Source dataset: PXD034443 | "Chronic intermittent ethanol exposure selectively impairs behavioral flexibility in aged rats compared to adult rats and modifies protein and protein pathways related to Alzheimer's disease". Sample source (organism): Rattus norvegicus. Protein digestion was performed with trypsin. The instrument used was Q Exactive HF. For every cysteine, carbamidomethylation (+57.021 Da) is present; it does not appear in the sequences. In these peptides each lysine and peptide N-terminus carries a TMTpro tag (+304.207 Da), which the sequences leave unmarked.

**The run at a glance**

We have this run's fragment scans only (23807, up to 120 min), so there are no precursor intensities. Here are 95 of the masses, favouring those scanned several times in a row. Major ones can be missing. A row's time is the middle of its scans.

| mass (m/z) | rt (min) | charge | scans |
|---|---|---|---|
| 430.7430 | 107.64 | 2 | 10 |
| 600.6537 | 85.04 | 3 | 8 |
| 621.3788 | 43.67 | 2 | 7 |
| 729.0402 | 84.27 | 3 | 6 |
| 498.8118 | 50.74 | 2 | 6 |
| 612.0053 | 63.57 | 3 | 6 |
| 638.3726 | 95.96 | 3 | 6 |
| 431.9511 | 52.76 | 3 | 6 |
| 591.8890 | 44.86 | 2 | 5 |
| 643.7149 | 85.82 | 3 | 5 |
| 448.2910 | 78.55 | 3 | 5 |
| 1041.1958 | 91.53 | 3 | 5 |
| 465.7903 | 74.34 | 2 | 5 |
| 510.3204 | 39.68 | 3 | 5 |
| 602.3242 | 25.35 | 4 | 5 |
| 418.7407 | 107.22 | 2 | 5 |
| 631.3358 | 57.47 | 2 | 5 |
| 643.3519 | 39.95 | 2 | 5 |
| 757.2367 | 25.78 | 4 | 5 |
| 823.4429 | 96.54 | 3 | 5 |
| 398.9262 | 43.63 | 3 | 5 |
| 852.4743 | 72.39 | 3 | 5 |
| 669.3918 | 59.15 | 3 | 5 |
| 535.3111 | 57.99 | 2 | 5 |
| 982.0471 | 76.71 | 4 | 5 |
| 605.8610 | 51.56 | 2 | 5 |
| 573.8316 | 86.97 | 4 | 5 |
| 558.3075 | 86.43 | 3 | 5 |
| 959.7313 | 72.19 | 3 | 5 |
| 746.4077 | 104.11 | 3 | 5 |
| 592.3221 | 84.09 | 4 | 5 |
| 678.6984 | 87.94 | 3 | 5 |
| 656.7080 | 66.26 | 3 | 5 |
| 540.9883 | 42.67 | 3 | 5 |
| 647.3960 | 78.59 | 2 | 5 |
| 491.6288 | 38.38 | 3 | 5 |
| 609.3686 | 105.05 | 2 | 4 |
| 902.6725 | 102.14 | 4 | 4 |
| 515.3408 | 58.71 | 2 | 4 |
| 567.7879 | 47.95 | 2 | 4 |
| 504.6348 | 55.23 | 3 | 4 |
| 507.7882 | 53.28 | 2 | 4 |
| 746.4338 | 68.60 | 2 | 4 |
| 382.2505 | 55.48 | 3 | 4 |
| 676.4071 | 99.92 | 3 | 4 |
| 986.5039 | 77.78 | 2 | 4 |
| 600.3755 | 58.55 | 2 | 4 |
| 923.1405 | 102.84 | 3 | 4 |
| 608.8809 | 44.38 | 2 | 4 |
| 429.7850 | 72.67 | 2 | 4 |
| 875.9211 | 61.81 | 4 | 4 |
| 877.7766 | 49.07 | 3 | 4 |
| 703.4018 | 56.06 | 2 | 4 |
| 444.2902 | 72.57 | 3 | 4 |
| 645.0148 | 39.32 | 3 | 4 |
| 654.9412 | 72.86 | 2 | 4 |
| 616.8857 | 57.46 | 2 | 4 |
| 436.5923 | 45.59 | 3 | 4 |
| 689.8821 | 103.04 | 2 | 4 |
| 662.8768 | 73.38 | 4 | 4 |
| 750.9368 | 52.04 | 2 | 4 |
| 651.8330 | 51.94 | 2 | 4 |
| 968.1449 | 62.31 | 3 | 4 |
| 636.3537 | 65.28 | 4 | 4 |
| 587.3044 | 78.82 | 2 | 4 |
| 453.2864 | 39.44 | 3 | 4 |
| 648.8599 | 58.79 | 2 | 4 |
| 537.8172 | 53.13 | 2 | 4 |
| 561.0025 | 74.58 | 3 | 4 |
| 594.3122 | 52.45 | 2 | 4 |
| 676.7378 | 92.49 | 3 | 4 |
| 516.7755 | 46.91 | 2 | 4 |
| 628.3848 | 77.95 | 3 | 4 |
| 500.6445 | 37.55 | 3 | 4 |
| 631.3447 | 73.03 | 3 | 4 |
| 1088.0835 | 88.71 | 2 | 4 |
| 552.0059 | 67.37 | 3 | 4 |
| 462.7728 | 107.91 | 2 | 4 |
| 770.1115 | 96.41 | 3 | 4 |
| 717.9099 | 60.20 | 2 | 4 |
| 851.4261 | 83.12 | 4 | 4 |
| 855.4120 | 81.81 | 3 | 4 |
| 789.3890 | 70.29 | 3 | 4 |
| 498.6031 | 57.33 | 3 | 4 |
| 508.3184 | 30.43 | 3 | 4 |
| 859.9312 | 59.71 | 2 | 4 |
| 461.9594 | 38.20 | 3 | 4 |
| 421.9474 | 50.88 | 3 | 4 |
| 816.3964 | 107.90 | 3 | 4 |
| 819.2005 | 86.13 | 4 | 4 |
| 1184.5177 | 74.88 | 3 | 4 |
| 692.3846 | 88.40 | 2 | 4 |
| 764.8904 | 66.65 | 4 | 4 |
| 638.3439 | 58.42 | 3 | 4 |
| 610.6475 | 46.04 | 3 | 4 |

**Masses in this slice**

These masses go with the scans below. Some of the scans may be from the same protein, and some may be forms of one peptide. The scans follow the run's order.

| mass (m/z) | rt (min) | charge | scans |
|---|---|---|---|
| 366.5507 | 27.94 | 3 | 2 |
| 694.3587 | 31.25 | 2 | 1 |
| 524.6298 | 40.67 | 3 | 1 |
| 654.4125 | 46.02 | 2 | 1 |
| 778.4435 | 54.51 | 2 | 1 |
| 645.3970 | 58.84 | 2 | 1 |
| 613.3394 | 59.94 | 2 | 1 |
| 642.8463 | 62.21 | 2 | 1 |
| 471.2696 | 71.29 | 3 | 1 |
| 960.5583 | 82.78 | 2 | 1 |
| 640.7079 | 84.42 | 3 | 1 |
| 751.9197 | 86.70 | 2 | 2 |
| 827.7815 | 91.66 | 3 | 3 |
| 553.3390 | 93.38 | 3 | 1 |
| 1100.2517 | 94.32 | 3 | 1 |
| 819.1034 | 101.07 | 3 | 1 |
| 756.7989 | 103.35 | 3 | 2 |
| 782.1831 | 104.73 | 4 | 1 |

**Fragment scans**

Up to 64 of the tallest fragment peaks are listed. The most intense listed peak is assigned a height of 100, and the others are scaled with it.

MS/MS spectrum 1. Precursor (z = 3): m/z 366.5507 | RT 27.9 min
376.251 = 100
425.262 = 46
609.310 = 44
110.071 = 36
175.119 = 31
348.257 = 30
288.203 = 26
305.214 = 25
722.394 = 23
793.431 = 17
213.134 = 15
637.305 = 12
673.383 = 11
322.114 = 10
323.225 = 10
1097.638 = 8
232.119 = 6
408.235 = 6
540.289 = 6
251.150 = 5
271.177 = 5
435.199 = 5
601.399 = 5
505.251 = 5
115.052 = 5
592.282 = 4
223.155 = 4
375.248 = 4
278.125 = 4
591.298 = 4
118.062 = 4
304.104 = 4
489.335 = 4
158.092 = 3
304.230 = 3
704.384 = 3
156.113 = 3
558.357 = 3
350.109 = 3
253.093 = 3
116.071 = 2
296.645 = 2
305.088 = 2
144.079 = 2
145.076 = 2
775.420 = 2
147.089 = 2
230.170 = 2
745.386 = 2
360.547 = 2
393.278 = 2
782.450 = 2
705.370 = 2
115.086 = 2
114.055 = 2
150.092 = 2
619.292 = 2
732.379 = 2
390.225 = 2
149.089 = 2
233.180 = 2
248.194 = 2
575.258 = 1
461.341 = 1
Putative IDs:
1) AIS(-h2o)DHIR 75%
2) AISD(-h2o)HIR 10%
Same sequence; the site is what is uncertain.
Annotated peaks (best match): 175.12 [y1 +R]; 288.20 [y2 +I]; 425.26 [y3 +H]; 213.13 [y3++]; 540.29 [y4 +D]; 609.31 [y5 +S(-h2o)]; 722.39 [y6 +I]; 376.25 [b1 +A]; 489.34 [b2 +I]; 558.36 [b3 +S(-h2o)]; 673.38 [b4 +D]; 158.09 [y1-NH3]; 271.18 [y2-NH3]; 408.24 [y3-NH3]; 591.30 [y5-H2O]; 592.28 [y5-NH3]; 296.65 [y5-NH3++]; 704.38 [y6-H2O]; 705.37 [y6-NH3]; 348.26 [a1]; 461.34 [a2]; 360.55 [parent-H2O+++]; 1097.64 [parent]; 223.16 [int. HI-CO]; 251.15 [int. HI]; 253.09 [int. DH]; 304.10 [int. S(-h2o)DH-H2O]; 322.11 [int. S(-h2o)DH]; 435.20 [int. IS(-h2o)DH]; 110.07 [Imm-H]; 305.21 [cleaved tag]

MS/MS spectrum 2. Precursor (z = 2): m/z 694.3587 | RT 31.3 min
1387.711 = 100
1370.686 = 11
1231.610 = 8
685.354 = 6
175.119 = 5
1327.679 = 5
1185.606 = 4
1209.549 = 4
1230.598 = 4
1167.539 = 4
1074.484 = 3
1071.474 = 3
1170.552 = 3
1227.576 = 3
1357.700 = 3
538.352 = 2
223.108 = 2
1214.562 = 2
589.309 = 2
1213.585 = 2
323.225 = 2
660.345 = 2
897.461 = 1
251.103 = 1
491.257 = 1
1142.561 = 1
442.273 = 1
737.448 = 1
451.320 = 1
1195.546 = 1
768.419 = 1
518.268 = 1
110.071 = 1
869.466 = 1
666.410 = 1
Putative IDs:
1) AQLEEASSAR plus a sodium ion in place of a proton (+21.982 Da), site not determined 40%
2) anything else 60%
Annotated peaks: 175.12 [y1 +R]; 491.26 [y5]; 768.42 [b4]; 897.46 [b5 +E]; 1142.56 [b8 +ASS]; 869.47 [a5]; 685.35 [parent-H2O++]; 1387.71 [parent]

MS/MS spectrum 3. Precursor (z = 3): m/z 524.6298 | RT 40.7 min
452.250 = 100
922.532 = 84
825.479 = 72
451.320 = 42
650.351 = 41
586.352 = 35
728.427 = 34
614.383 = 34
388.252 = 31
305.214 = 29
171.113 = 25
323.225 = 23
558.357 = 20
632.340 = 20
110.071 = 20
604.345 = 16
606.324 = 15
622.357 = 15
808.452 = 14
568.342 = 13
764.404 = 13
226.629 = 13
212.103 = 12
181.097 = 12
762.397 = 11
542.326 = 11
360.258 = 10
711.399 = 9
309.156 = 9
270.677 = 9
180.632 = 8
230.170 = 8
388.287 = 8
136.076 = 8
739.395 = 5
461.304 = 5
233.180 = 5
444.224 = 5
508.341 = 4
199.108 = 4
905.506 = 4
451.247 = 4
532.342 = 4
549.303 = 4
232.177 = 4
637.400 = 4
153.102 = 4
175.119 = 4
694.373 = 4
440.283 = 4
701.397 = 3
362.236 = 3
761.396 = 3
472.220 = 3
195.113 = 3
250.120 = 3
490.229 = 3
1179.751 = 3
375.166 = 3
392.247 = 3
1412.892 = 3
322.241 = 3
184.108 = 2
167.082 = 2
Putative IDs:
1) M(ox)PTPPNYK 99%
Annotated peaks: 451.32 [y1 +K]; 614.38 [y2 +Y]; 728.43 [y3 +N]; 825.48 [y4 +P]; 922.53 [y5 +P]; 452.25 [b1 +M(ox)]; 549.30 [b2 +P]; 650.35 [b3 +T]; 711.40 [y3-NH3]; 808.45 [y4-NH3]; 905.51 [y5-NH3]; 586.35 [b3-CH4SO]; 632.34 [b3-H2O]; 622.36 [a3]; 171.11 [int. PT-CO]; 181.10 [int. PT-H2O]; 184.11 [int. PN-CO]; 195.11 [int. PP]; 199.11 [int. PT]; 212.10 [int. PN]; 309.16 [int. PPN]; 375.17 [int. PNY]; 472.22 [int. PPNY]; 136.08 [Imm-Y]; 305.21 [cleaved tag]

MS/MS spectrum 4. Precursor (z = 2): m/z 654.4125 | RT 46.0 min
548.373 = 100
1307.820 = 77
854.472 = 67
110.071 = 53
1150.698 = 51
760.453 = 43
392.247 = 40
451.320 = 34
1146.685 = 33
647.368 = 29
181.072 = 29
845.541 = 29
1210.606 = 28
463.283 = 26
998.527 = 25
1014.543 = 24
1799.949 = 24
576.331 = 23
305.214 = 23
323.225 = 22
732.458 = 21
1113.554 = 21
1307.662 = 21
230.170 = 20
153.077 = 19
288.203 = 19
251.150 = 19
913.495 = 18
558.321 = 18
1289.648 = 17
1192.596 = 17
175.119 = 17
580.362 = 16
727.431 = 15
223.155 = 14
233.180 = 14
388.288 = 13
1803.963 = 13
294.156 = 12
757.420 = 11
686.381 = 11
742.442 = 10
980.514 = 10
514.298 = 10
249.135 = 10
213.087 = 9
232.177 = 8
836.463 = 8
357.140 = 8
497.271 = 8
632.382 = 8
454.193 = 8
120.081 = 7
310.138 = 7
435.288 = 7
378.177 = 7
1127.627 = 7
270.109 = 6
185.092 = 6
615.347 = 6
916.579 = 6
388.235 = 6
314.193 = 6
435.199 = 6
Putative IDs:
1) SAPSIPK 95%
Annotated peaks: 451.32 [y1 +K]; 548.37 [y2 +P]; 845.54 [y5 +PSI]; 916.58 [y6 +A]; 392.25 [b1 +S]; 463.28 [b2 +A]; 647.37 [b4 +PS]; 760.45 [b5 +I]; 742.44 [b5-H2O]; 435.29 [a2]; 732.46 [a5]; 1307.82 [parent]; 305.21 [cleaved tag]

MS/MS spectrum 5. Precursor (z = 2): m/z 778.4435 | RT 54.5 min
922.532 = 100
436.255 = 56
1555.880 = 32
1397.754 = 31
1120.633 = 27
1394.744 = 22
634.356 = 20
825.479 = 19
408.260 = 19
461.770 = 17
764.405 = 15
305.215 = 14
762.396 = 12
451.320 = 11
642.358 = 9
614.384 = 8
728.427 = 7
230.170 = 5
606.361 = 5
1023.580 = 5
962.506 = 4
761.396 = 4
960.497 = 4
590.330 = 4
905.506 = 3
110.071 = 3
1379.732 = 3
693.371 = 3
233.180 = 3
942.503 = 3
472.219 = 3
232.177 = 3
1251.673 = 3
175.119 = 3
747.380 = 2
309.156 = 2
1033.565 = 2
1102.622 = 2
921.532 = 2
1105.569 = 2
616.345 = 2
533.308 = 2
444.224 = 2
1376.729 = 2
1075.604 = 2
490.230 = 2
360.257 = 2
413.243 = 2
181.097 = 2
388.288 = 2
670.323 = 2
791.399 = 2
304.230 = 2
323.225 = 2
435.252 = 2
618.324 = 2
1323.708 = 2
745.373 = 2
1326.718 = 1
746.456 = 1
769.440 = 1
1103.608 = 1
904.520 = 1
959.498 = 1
Compared with scan 3, this peptide measures about 16.00 Da lighter. The peaks in common include that scan's y1, y2, y3, y4 and y5. Moved by the same mass: scan 3's b1 to 436.26, b2 to 533.31, b3 to 634.36.
Putative IDs:
1) MPTPPNYK 99%
Annotated peaks: 451.32 [y1 +K]; 614.38 [y2 +Y]; 728.43 [y3 +N]; 825.48 [y4 +P]; 413.24 [y4++]; 922.53 [y5 +P]; 461.77 [y5++]; 1023.58 [y6 +T]; 1120.63 [y7 +P]; 436.26 [b1 +M]; 533.31 [b2 +P]; 634.36 [b3 +T]; 942.50 [b6 +PPN]; 1105.57 [b7 +Y]; 905.51 [y5-NH3]; 1102.62 [y7-H2O]; 1103.61 [y7-NH3]; 616.35 [b3-H2O]; 408.26 [a1]; 606.36 [a3]; 769.44 [parent-H2O++]; 1555.88 [parent]; 309.16 [int. PPN]; 472.22 [int. PPNY]; 670.32 [int. PTPPNY]; 305.22 [cleaved tag]

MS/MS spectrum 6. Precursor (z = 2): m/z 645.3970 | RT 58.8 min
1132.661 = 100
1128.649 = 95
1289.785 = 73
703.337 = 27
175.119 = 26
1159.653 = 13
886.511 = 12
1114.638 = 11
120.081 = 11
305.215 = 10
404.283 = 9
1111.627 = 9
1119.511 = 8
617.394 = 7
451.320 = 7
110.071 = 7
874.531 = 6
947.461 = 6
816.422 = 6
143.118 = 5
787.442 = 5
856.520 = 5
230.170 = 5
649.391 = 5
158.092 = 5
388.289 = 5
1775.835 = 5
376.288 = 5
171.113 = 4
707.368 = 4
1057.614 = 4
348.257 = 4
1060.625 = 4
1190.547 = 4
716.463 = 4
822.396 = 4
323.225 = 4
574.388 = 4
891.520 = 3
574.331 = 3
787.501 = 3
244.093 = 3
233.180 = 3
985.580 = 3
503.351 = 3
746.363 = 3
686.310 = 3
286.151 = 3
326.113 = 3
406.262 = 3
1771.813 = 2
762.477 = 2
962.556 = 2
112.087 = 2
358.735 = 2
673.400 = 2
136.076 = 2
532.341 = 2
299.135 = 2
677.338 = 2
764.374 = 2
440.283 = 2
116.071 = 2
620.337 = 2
Putative IDs:
1) VVNVASIAGR 99%
Annotated peaks: 175.12 [y1 +R]; 574.33 [y6]; 673.40 [y7 +V]; 787.44 [y8 +N]; 886.51 [y9 +V]; 404.28 [b1 +V]; 503.35 [b2 +V]; 617.39 [b3 +N]; 716.46 [b4 +V]; 787.50 [b5 +A]; 874.53 [b6 +S]; 158.09 [y1-NH3]; 286.15 [y3-NH3]; 856.52 [b6-H2O]; 376.29 [a1]; 1289.79 [parent]; 112.09 [Imm-R-NH3]; 305.22 [cleaved tag]

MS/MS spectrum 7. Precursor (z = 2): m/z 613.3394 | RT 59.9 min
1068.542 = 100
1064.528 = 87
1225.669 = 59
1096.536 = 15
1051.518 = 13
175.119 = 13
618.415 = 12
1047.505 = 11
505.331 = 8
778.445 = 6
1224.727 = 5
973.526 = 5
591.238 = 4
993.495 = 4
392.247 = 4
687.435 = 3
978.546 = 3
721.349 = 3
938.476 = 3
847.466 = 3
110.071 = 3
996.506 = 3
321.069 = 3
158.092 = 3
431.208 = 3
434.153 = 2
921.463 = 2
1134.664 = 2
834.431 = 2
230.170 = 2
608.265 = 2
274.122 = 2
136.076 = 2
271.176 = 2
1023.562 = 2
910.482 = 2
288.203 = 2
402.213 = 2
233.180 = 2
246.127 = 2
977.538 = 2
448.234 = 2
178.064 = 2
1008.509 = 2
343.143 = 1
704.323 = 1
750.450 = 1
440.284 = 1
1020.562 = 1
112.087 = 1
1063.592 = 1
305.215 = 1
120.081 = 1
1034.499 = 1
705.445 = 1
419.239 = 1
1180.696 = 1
Putative IDs:
1) SILCCLR 99%
Annotated peaks: 175.12 [y1 +R]; 288.20 [y2 +L]; 448.23 [y3 +C]; 608.27 [y4 +C]; 721.35 [y5 +L]; 834.43 [y6 +I]; 392.25 [b1 +S]; 505.33 [b2 +I]; 618.42 [b3 +L]; 778.45 [b4 +C]; 938.48 [b5 +C]; 158.09 [y1-NH3]; 271.18 [y2-NH3]; 431.21 [y3-NH3]; 591.24 [y4-NH3]; 704.32 [y5-NH3]; 750.45 [a4]; 910.48 [a5]; 1225.67 [parent]; 112.09 [Imm-R-NH3]; 305.22 [cleaved tag]

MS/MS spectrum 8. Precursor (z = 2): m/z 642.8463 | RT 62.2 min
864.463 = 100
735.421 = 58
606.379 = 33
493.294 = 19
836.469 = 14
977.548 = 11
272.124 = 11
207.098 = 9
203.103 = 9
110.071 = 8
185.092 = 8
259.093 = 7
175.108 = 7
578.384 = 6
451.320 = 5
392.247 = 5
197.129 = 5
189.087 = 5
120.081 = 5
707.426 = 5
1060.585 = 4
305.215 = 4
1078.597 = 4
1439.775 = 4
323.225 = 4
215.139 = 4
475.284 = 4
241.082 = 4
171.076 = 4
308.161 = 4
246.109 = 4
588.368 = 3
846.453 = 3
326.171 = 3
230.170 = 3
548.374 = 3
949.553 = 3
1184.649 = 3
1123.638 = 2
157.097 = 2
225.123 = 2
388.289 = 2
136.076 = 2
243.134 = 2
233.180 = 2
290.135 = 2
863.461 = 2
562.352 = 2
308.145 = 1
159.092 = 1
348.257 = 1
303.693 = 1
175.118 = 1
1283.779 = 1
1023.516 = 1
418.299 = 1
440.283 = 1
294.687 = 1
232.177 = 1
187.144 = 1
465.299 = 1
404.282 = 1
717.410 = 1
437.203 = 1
Putative IDs:
1) STIEEITTS 99%
Annotated peaks: 207.10 [y2 +TS]; 308.15 [y3 +T]; 392.25 [b1 +S]; 493.29 [b2 +T]; 606.38 [b3 +I]; 735.42 [b4 +E]; 864.46 [b5 +E]; 977.55 [b6 +I]; 1078.60 [b7 +T]; 189.09 [y2-H2O]; 290.14 [y3-H2O]; 475.28 [b2-H2O]; 588.37 [b3-H2O]; 717.41 [b4-H2O]; 846.45 [b5-H2O]; 1060.59 [b7-H2O]; 465.30 [a2]; 578.38 [a3]; 707.43 [a4]; 836.47 [a5]; 949.55 [a6]; 175.11 [int. TT-CO]; 185.09 [int. TT-H2O]; 187.14 [int. TI-CO]; 197.13 [int. TI-H2O]; 203.10 [int. TT]; 215.14 [int. TI]; 225.12 [int. IE-H2O]; 241.08 [int. EE-H2O]; 243.13 [int. IE]; 259.09 [int. EE]; 305.22 [cleaved tag]

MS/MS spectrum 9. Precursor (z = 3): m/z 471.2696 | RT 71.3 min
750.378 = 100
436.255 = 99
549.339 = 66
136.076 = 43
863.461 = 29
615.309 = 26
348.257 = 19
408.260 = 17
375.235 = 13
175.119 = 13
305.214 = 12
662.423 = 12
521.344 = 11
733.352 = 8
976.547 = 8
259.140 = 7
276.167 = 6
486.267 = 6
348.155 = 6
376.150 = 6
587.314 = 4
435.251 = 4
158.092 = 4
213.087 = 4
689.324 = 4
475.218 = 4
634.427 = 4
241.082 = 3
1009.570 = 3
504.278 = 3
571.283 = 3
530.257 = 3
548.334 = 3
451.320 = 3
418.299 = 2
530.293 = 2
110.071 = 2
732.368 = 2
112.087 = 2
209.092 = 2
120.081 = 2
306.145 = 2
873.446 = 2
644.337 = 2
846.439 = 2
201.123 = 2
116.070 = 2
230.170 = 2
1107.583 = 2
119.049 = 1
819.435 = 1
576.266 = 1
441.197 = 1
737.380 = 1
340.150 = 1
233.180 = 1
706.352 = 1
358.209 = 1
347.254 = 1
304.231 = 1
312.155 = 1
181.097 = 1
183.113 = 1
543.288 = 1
Putative IDs:
1) MLLYT(-h2o)EVTR 85%
2) MLLYTE(-h2o)VTR 5%
Same sequence; the site is what is uncertain.
Annotated peaks (best match): 175.12 [y1 +R]; 276.17 [y2 +T]; 375.24 [y3 +V]; 504.28 [y4 +E]; 587.31 [y5 +T(-h2o)]; 750.38 [y6 +Y]; 863.46 [y7 +L]; 976.55 [y8 +L]; 436.26 [b1 +M]; 549.34 [b2 +L]; 662.42 [b3 +L]; 158.09 [y1-NH3]; 259.14 [y2-NH3]; 358.21 [y3-NH3]; 486.27 [y4-H2O]; 732.37 [y6-H2O]; 733.35 [y6-NH3]; 846.44 [y7-NH3]; 408.26 [a1]; 521.34 [a2]; 634.43 [a3]; 183.11 [int. VT-H2O]; 201.12 [int. VT]; 213.09 [int. T(-h2o)E]; 312.16 [int. T(-h2o)EV]; 376.15 [int. YT(-h2o)E]; 475.22 [int. YT(-h2o)EV]; 112.09 [Imm-R-NH3]; 136.08 [Imm-Y]; 305.21 [cleaved tag]

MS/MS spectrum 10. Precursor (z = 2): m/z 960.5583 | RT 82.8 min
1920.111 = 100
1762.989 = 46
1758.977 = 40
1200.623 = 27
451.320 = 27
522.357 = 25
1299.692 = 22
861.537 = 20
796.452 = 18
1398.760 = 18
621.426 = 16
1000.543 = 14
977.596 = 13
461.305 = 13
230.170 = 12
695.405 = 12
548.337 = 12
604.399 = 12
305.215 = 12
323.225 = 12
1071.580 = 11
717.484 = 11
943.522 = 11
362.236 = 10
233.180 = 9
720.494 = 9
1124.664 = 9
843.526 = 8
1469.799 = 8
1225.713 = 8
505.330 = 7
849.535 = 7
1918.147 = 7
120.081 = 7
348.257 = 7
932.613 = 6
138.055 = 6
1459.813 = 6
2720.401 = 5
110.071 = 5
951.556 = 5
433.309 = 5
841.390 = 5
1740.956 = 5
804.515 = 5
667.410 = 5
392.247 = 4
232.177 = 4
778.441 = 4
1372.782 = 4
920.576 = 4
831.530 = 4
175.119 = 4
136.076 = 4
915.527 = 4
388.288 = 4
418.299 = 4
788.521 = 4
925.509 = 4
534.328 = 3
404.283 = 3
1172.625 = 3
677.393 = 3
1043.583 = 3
Putative IDs:
1) GVSFTFGAEVVAK 99%
Annotated peaks: 451.32 [y1 +K]; 522.36 [y2 +A]; 621.43 [y3 +V]; 720.49 [y4 +V]; 849.54 [y5 +E]; 920.58 [y6 +A]; 977.60 [y7 +G]; 1124.66 [y8 +F]; 1225.71 [y9 +T]; 1372.78 [y10 +F]; 1459.81 [y11 +S]; 362.24 [b1 +G]; 461.31 [b2 +V]; 548.34 [b3 +S]; 695.41 [b4 +F]; 796.45 [b5 +T]; 943.52 [b6 +F]; 1000.54 [b7 +G]; 1071.58 [b8 +A]; 1200.62 [b9 +E]; 1299.69 [b10 +V]; 1398.76 [b11 +V]; 1469.80 [b12 +A]; 505.33 [y2-NH3]; 604.40 [y3-NH3]; 831.53 [y5-H2O]; 677.39 [b4-H2O]; 778.44 [b5-H2O]; 925.51 [b6-H2O]; 433.31 [a2]; 667.41 [a4]; 915.53 [a6]; 1043.58 [a8]; 1172.63 [a9]; 951.56 [parent-H2O++]; 1920.11 [parent]; 120.08 [Imm-F]; 305.22 [cleaved tag]

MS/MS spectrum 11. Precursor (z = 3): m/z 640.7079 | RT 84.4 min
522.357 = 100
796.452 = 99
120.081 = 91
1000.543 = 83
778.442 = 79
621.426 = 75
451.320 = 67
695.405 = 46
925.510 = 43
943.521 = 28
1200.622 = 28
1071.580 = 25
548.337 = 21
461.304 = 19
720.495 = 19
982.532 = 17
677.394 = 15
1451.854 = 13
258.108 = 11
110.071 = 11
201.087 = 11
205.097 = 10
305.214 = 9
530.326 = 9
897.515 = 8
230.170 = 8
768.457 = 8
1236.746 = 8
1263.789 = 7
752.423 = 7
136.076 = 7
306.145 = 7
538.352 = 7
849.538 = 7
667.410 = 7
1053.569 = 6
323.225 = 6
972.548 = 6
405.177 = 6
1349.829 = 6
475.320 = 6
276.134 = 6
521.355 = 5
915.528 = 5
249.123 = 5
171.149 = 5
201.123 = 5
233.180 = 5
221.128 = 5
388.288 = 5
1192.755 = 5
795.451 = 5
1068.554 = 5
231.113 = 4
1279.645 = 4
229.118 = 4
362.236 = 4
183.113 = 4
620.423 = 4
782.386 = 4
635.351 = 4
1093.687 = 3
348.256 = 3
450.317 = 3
The same neutral mass as scan 10, in a different charge state, but 2 min later. Shared peaks include scan 10's b7, b8, b9, y1, y2, y3, y4 and y5.
Putative IDs:
1) GVSFTFGAEVVAK 99%
Annotated peaks: 451.32 [y1 +K]; 522.36 [y2 +A]; 621.43 [y3 +V]; 720.50 [y4 +V]; 849.54 [y5 +E]; 362.24 [b1 +G]; 461.30 [b2 +V]; 548.34 [b3 +S]; 695.41 [b4 +F]; 796.45 [b5 +T]; 943.52 [b6 +F]; 1000.54 [b7 +G]; 1071.58 [b8 +A]; 1200.62 [b9 +E]; 530.33 [b3-H2O]; 677.39 [b4-H2O]; 778.44 [b5-H2O]; 925.51 [b6-H2O]; 982.53 [b7-H2O]; 1053.57 [b8-H2O]; 667.41 [a4]; 768.46 [a5]; 915.53 [a6]; 972.55 [a7]; 201.09 [int. AE]; 201.12 [int. EV-CO]; 205.10 [int. FG]; 221.13 [int. FT-CO]; 229.12 [int. EV]; 231.11 [int. FT-H2O]; 249.12 [int. FT]; 258.11 [int. GAE]; 276.13 [int. FGA]; 306.15 [int. TFG]; 405.18 [int. FGAE]; 120.08 [Imm-F]; 305.21 [cleaved tag]

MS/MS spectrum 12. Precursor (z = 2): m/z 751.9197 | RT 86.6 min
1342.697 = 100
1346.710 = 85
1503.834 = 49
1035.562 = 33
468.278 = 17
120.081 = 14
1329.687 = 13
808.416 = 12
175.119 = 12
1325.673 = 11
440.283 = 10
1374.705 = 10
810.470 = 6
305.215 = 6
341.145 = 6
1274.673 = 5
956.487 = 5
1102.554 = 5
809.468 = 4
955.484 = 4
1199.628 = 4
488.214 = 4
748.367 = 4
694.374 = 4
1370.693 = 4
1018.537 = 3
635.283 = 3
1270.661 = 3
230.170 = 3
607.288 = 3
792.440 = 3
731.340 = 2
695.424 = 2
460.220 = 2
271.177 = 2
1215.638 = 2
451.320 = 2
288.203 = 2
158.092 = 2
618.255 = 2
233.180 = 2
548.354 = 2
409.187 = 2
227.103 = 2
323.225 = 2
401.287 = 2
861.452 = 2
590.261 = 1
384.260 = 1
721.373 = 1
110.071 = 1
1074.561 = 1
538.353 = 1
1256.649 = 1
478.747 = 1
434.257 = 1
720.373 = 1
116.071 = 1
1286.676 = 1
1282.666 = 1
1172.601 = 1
Putative IDs:
1) YPENFFLLR 99%
Annotated peaks: 175.12 [y1 +R]; 288.20 [y2 +L]; 401.29 [y3 +L]; 548.35 [y4 +F]; 695.42 [y5 +F]; 809.47 [y6 +N]; 1035.56 [y8 +PE]; 468.28 [b1 +Y]; 694.37 [b3 +PE]; 808.42 [b4 +N]; 955.48 [b5 +F]; 1102.55 [b6 +F]; 1215.64 [b7 +L]; 158.09 [y1-NH3]; 271.18 [y2-NH3]; 384.26 [y3-NH3]; 792.44 [y6-NH3]; 1018.54 [y8-NH3]; 440.28 [a1]; 1074.56 [a6]; 341.15 [int. PEN]; 409.19 [int. NFF]; 488.21 [int. PENF]; 635.28 [int. PENFF]; 748.37 [int. PENFFL]; 120.08 [Imm-F]; 305.22 [cleaved tag]; 956.49 [b5 isotope]

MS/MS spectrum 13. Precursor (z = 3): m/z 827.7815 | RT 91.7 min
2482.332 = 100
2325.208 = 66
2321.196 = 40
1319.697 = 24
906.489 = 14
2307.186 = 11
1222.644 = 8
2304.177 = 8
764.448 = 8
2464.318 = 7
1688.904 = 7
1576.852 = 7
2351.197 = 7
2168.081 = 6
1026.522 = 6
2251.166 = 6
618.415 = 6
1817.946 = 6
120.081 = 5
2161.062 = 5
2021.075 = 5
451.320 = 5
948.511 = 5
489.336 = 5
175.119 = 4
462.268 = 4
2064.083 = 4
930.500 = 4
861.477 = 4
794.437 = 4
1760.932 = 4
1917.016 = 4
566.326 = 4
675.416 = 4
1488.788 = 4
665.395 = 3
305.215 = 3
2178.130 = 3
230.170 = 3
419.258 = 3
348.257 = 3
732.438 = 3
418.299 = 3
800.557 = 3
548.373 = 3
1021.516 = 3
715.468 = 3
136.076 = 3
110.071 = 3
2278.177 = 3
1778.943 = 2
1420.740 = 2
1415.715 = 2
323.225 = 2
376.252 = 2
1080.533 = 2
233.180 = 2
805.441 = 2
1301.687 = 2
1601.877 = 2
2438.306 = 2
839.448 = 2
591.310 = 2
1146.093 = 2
Putative IDs:
1) AIWGESLTPPVSTSFTTGGLR 99%
Annotated peaks: 175.12 [y1 +R]; 1026.52 [y10]; 1222.64 [y12 +PV]; 1319.70 [y13 +P]; 1420.74 [y14 +T]; 376.25 [b1 +A]; 489.34 [b2 +I]; 675.42 [b3 +W]; 732.44 [b4 +G]; 861.48 [b5 +E]; 948.51 [b6 +S]; 1301.69 [y13-H2O]; 930.50 [b6-H2O]; 348.26 [a1]; 120.08 [Imm-F]; 305.22 [cleaved tag]

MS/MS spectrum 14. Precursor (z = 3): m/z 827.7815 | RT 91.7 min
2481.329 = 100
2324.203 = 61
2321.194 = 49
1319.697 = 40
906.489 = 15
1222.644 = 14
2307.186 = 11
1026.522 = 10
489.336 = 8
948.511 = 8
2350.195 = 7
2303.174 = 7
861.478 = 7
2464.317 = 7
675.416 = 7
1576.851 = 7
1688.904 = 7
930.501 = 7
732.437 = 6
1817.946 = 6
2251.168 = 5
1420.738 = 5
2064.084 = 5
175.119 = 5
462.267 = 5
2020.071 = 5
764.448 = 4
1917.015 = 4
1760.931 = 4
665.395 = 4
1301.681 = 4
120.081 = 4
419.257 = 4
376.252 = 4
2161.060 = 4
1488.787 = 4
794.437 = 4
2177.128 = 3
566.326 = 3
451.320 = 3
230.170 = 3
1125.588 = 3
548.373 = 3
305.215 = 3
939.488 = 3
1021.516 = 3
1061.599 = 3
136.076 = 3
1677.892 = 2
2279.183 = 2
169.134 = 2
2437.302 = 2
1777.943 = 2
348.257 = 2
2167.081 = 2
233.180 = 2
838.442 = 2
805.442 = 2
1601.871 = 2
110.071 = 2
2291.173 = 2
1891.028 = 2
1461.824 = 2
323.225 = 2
The same precursor as scan 13 and at about the same time. The peaks in common include that scan's b4, b5, b6, y1, y10, y12, y13 and y14.
Putative IDs:
1) AIWGESLTPPVSTSFTTGGLR 99%
Annotated peaks: 175.12 [y1 +R]; 838.44 [y8]; 939.49 [y9 +T]; 1026.52 [y10 +S]; 1125.59 [y11 +V]; 1222.64 [y12 +P]; 1319.70 [y13 +P]; 1420.74 [y14 +T]; 376.25 [b1 +A]; 489.34 [b2 +I]; 675.42 [b3 +W]; 732.44 [b4 +G]; 861.48 [b5 +E]; 948.51 [b6 +S]; 1061.60 [b7 +L]; 1301.68 [y13-H2O]; 930.50 [b6-H2O]; 348.26 [a1]; 2481.33 [parent]; 120.08 [Imm-F]; 305.22 [cleaved tag]

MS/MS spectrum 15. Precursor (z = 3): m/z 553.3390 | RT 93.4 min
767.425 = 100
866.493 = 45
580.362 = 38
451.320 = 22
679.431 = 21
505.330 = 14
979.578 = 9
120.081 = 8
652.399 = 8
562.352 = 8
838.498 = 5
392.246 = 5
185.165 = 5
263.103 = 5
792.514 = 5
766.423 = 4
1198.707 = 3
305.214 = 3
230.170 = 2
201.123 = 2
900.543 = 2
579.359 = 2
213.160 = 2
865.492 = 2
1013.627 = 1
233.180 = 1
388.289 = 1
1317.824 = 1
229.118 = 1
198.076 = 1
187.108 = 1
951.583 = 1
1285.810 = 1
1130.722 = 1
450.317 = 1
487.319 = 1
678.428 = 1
Putative IDs:
1) SLFDVLVEK 99%
Annotated peaks: 451.32 [y1 +K]; 580.36 [y2 +E]; 679.43 [y3 +V]; 792.51 [y4 +L]; 392.25 [b1 +S]; 505.33 [b2 +L]; 652.40 [b3 +F]; 767.43 [b4 +D]; 866.49 [b5 +V]; 979.58 [b6 +L]; 562.35 [y2-H2O]; 487.32 [b2-H2O]; 838.50 [a5]; 951.58 [a6]; 185.17 [int. VL-CO]; 201.12 [int. VE-CO]; 213.16 [int. VL]; 229.12 [int. VE]; 263.10 [int. FD]; 120.08 [Imm-F]; 305.21 [cleaved tag]

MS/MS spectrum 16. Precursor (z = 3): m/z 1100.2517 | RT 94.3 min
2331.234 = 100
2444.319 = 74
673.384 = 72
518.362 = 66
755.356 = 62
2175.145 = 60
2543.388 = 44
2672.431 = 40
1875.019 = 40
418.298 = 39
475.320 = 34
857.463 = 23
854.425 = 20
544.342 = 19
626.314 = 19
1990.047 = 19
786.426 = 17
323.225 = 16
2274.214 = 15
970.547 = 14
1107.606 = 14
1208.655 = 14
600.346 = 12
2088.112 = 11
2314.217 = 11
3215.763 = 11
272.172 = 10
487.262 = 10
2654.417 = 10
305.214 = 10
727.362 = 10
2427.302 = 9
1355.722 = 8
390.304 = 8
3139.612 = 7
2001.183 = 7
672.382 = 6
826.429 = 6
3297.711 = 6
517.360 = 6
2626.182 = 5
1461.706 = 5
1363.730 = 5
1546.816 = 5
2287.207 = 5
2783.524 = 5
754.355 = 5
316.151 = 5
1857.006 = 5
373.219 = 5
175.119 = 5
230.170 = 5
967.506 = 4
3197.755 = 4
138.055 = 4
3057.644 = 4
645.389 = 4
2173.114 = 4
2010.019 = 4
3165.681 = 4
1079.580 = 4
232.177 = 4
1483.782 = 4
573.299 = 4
Putative IDs: not identified

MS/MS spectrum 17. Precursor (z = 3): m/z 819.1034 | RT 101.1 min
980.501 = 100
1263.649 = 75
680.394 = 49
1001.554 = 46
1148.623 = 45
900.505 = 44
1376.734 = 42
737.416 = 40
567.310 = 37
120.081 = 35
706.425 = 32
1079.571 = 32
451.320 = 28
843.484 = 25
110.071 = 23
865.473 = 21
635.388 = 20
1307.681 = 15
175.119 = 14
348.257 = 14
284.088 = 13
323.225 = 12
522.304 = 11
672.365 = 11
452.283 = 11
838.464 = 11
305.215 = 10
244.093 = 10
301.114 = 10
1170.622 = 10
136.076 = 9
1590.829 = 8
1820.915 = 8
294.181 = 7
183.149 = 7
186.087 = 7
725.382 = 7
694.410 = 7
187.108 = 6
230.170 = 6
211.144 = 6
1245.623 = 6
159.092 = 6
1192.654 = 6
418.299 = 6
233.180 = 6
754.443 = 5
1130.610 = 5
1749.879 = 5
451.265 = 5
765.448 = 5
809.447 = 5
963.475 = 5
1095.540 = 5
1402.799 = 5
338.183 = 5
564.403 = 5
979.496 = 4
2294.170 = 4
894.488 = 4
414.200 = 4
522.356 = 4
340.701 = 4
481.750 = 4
Putative IDs:
1) FDLGQDVIDFTGHALALYR 99%
Annotated peaks: 175.12 [y1 +R]; 338.18 [y2 +Y]; 451.27 [y3 +L]; 522.30 [y4 +A]; 635.39 [y5 +L]; 706.43 [y6 +A]; 843.48 [y7 +H]; 900.51 [y8 +G]; 1001.55 [y9 +T]; 1148.62 [y10 +F]; 1263.65 [y11 +D]; 1376.73 [y12 +I]; 1590.83 [y14 +DV]; 452.28 [b1 +F]; 567.31 [b2 +D]; 680.39 [b3 +L]; 737.42 [b4 +G]; 865.47 [b5 +Q]; 980.50 [b6 +D]; 1079.57 [b7 +V]; 1192.65 [b8 +I]; 1307.68 [b9 +D]; 1749.88 [b13]; 1820.92 [b14 +A]; 1130.61 [y10-H2O]; 963.48 [b6-NH3]; 186.09 [int. GQ]; 244.09 [int. QD]; 301.11 [int. GQD]; 414.20 [int. DLGQ]; 110.07 [Imm-H]; 120.08 [Imm-F]; 136.08 [Imm-Y]; 305.22 [cleaved tag]

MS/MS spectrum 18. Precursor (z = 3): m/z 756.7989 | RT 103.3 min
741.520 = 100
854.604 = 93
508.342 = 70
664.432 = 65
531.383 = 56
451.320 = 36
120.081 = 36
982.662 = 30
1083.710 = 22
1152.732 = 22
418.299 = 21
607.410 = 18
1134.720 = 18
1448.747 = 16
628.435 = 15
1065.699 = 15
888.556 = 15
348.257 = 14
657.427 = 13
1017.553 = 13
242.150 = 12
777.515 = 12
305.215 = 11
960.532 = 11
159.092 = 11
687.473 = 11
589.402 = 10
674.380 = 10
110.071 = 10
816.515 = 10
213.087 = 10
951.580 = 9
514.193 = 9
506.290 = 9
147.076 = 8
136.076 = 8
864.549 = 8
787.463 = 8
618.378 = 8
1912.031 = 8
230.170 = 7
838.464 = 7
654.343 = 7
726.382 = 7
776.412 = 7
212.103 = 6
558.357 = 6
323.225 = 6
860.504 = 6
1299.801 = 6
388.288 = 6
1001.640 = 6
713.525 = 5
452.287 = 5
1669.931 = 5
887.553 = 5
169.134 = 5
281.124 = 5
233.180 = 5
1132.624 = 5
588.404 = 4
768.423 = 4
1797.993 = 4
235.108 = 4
Putative IDs:
1) LLPLLQTSFSSLGVGK 99%
Annotated peaks: 451.32 [y1 +K]; 508.34 [y2 +G]; 607.41 [y3 +V]; 664.43 [y4 +G]; 777.52 [y5 +L]; 864.55 [y6 +S]; 951.58 [y7 +S]; 418.30 [b1 +L]; 531.38 [b2 +L]; 628.44 [b3 +P]; 741.52 [b4 +L]; 854.60 [b5 +L]; 982.66 [b6 +Q]; 1083.71 [b7 +T]; 589.40 [y3-H2O]; 860.50 [y14-H2O++]; 1065.70 [b7-H2O]; 1152.73 [b8-H2O]; 1299.80 [b9-H2O]; 713.53 [a4]; 235.11 [int. SF]; 242.15 [int. LQ]; 452.29 [int. PLLQ]; 120.08 [Imm-F]; 305.22 [cleaved tag]

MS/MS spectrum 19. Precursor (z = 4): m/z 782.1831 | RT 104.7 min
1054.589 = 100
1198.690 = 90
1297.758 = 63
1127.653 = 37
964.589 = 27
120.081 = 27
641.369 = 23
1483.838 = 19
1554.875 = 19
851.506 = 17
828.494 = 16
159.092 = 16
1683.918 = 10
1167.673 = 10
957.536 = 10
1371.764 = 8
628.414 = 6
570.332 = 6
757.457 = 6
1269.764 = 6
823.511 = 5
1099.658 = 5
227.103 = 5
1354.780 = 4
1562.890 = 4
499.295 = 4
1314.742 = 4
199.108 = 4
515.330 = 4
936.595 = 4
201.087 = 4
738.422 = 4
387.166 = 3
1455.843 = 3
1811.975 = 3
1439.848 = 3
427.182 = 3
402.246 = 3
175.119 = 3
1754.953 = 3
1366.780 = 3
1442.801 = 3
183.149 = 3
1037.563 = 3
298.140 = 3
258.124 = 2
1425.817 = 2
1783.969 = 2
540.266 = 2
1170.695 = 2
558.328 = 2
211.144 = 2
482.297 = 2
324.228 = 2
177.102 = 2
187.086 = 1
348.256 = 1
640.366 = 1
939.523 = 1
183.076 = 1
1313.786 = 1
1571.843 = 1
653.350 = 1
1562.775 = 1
Putative IDs:
1) GHAAPILYAVWAEAGFLPEAELLNLR 99%
Annotated peaks: 175.12 [y1 +R]; 402.25 [y3 +NL]; 515.33 [y4 +L]; 628.41 [y5 +L]; 757.46 [y6 +E]; 828.49 [y7 +A]; 957.54 [y8 +E]; 1054.59 [y9 +P]; 1167.67 [y10 +L]; 1314.74 [y11 +F]; 1371.76 [y12 +G]; 1442.80 [y13 +A]; 1571.84 [y14 +E]; 499.30 [b2 +GH]; 570.33 [b3 +A]; 641.37 [b4 +A]; 738.42 [b5 +P]; 851.51 [b6 +I]; 964.59 [b7 +L]; 1127.65 [b8 +Y]; 1198.69 [b9 +A]; 1297.76 [b10 +V]; 1483.84 [b11 +W]; 1554.88 [b12 +A]; 1683.92 [b13 +E]; 1754.95 [b14 +A]; 1811.98 [b15 +G]; 939.52 [y8-H2O]; 1037.56 [y9-NH3]; 823.51 [a6]; 936.60 [a7]; 1099.66 [a8]; 1170.70 [a9]; 1269.76 [a10]; 1455.84 [a11]; 183.08 [int. AE-H2O]; 183.15 [int. PI-CO]; 199.11 [int. PE-CO]; 201.09 [int. AE]; 211.14 [int. PI]; 227.10 [int. PE]; 258.12 [int. WA]; 298.14 [int. PEA]; 324.23 [int. PIL]; 387.17 [int. WAE]; 427.18 [int. PEAE]; 540.27 [int. PEAEL]; 558.33 [int. PILYA]; 653.35 [int. PEAELL]; 120.08 [Imm-F]; 159.09 [Imm-W]

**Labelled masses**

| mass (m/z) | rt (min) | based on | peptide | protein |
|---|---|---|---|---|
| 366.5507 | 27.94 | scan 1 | AIS(-h2o)DHIR (site uncertain) | Mdh1 |
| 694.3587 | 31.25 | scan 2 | AQLEEASSAR, carrying a sodium ion in place of a proton (+21.982 Da) at an undetermined site (only a guess) | Ina, if the peptide is right |
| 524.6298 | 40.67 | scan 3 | M(ox)PTPPNYK | Tkt |
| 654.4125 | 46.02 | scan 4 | SAPSIPK | Mdh1 |
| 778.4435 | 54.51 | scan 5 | MPTPPNYK | Tkt |
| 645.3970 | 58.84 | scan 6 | VVNVASIAGR | Rdh16 |
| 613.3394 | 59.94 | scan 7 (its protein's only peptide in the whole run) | SILCCLR | Ptges3 (rests on one peptide) |
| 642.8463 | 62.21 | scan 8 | STIEEITTS | Ina |
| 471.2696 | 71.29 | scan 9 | MLLYT(-h2o)EVTR (site uncertain) | Gdi1 |
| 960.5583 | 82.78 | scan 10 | GVSFTFGAEVVAK | Ppp1ca (or a close relative) |
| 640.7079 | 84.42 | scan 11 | GVSFTFGAEVVAK | Ppp1ca (or a close relative) |
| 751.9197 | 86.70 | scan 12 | YPENFFLLR | Ppp1ca (or a close relative) |
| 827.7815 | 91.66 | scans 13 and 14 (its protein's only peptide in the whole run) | AIWGESLTPPVSTSFTTGGLR | Tnxb (rests on one peptide) |
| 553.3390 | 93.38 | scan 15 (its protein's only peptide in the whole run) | SLFDVLVEK | Srpk2 (rests on one peptide) |
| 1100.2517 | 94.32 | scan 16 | unassigned | - |
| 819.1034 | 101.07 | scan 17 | FDLGQDVIDFTGHALALYR | Gdi1 |
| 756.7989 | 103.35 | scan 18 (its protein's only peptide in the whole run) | LLPLLQTSFSSLGVGK | Spata18 (rests on one peptide) |
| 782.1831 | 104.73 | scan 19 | GHAAPILYAVWAEAGFLPEAELLNLR | Tkt |

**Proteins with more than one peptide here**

- Scans 1 and 4: 2 peptides of Malate dehydrogenase, cytoplasmic (Mdh1, O88989). These scans cover residues 143-149 and 249-255 of its 334 residues.
- Scans 3, 5 and 19: 2 peptides of Transketolase (Tkt, P50137). These scans cover residues 76-101 and 303-310 of its 623 residues.
- Scans 9 and 17: 2 peptides of Rab GDP dissociation inhibitor alpha (Gdi1, P50398). These scans cover residues 90-98 and 175-193 of its 447 residues.
- Scans 10, 11 and 12: 2 peptides of Serine/threonine-protein phosphatase PP1-alpha catalytic subunit (Ppp1ca, P62138). These scans cover residues 114-122 and 222-234 of its 330 residues. Each could also come from a close relative.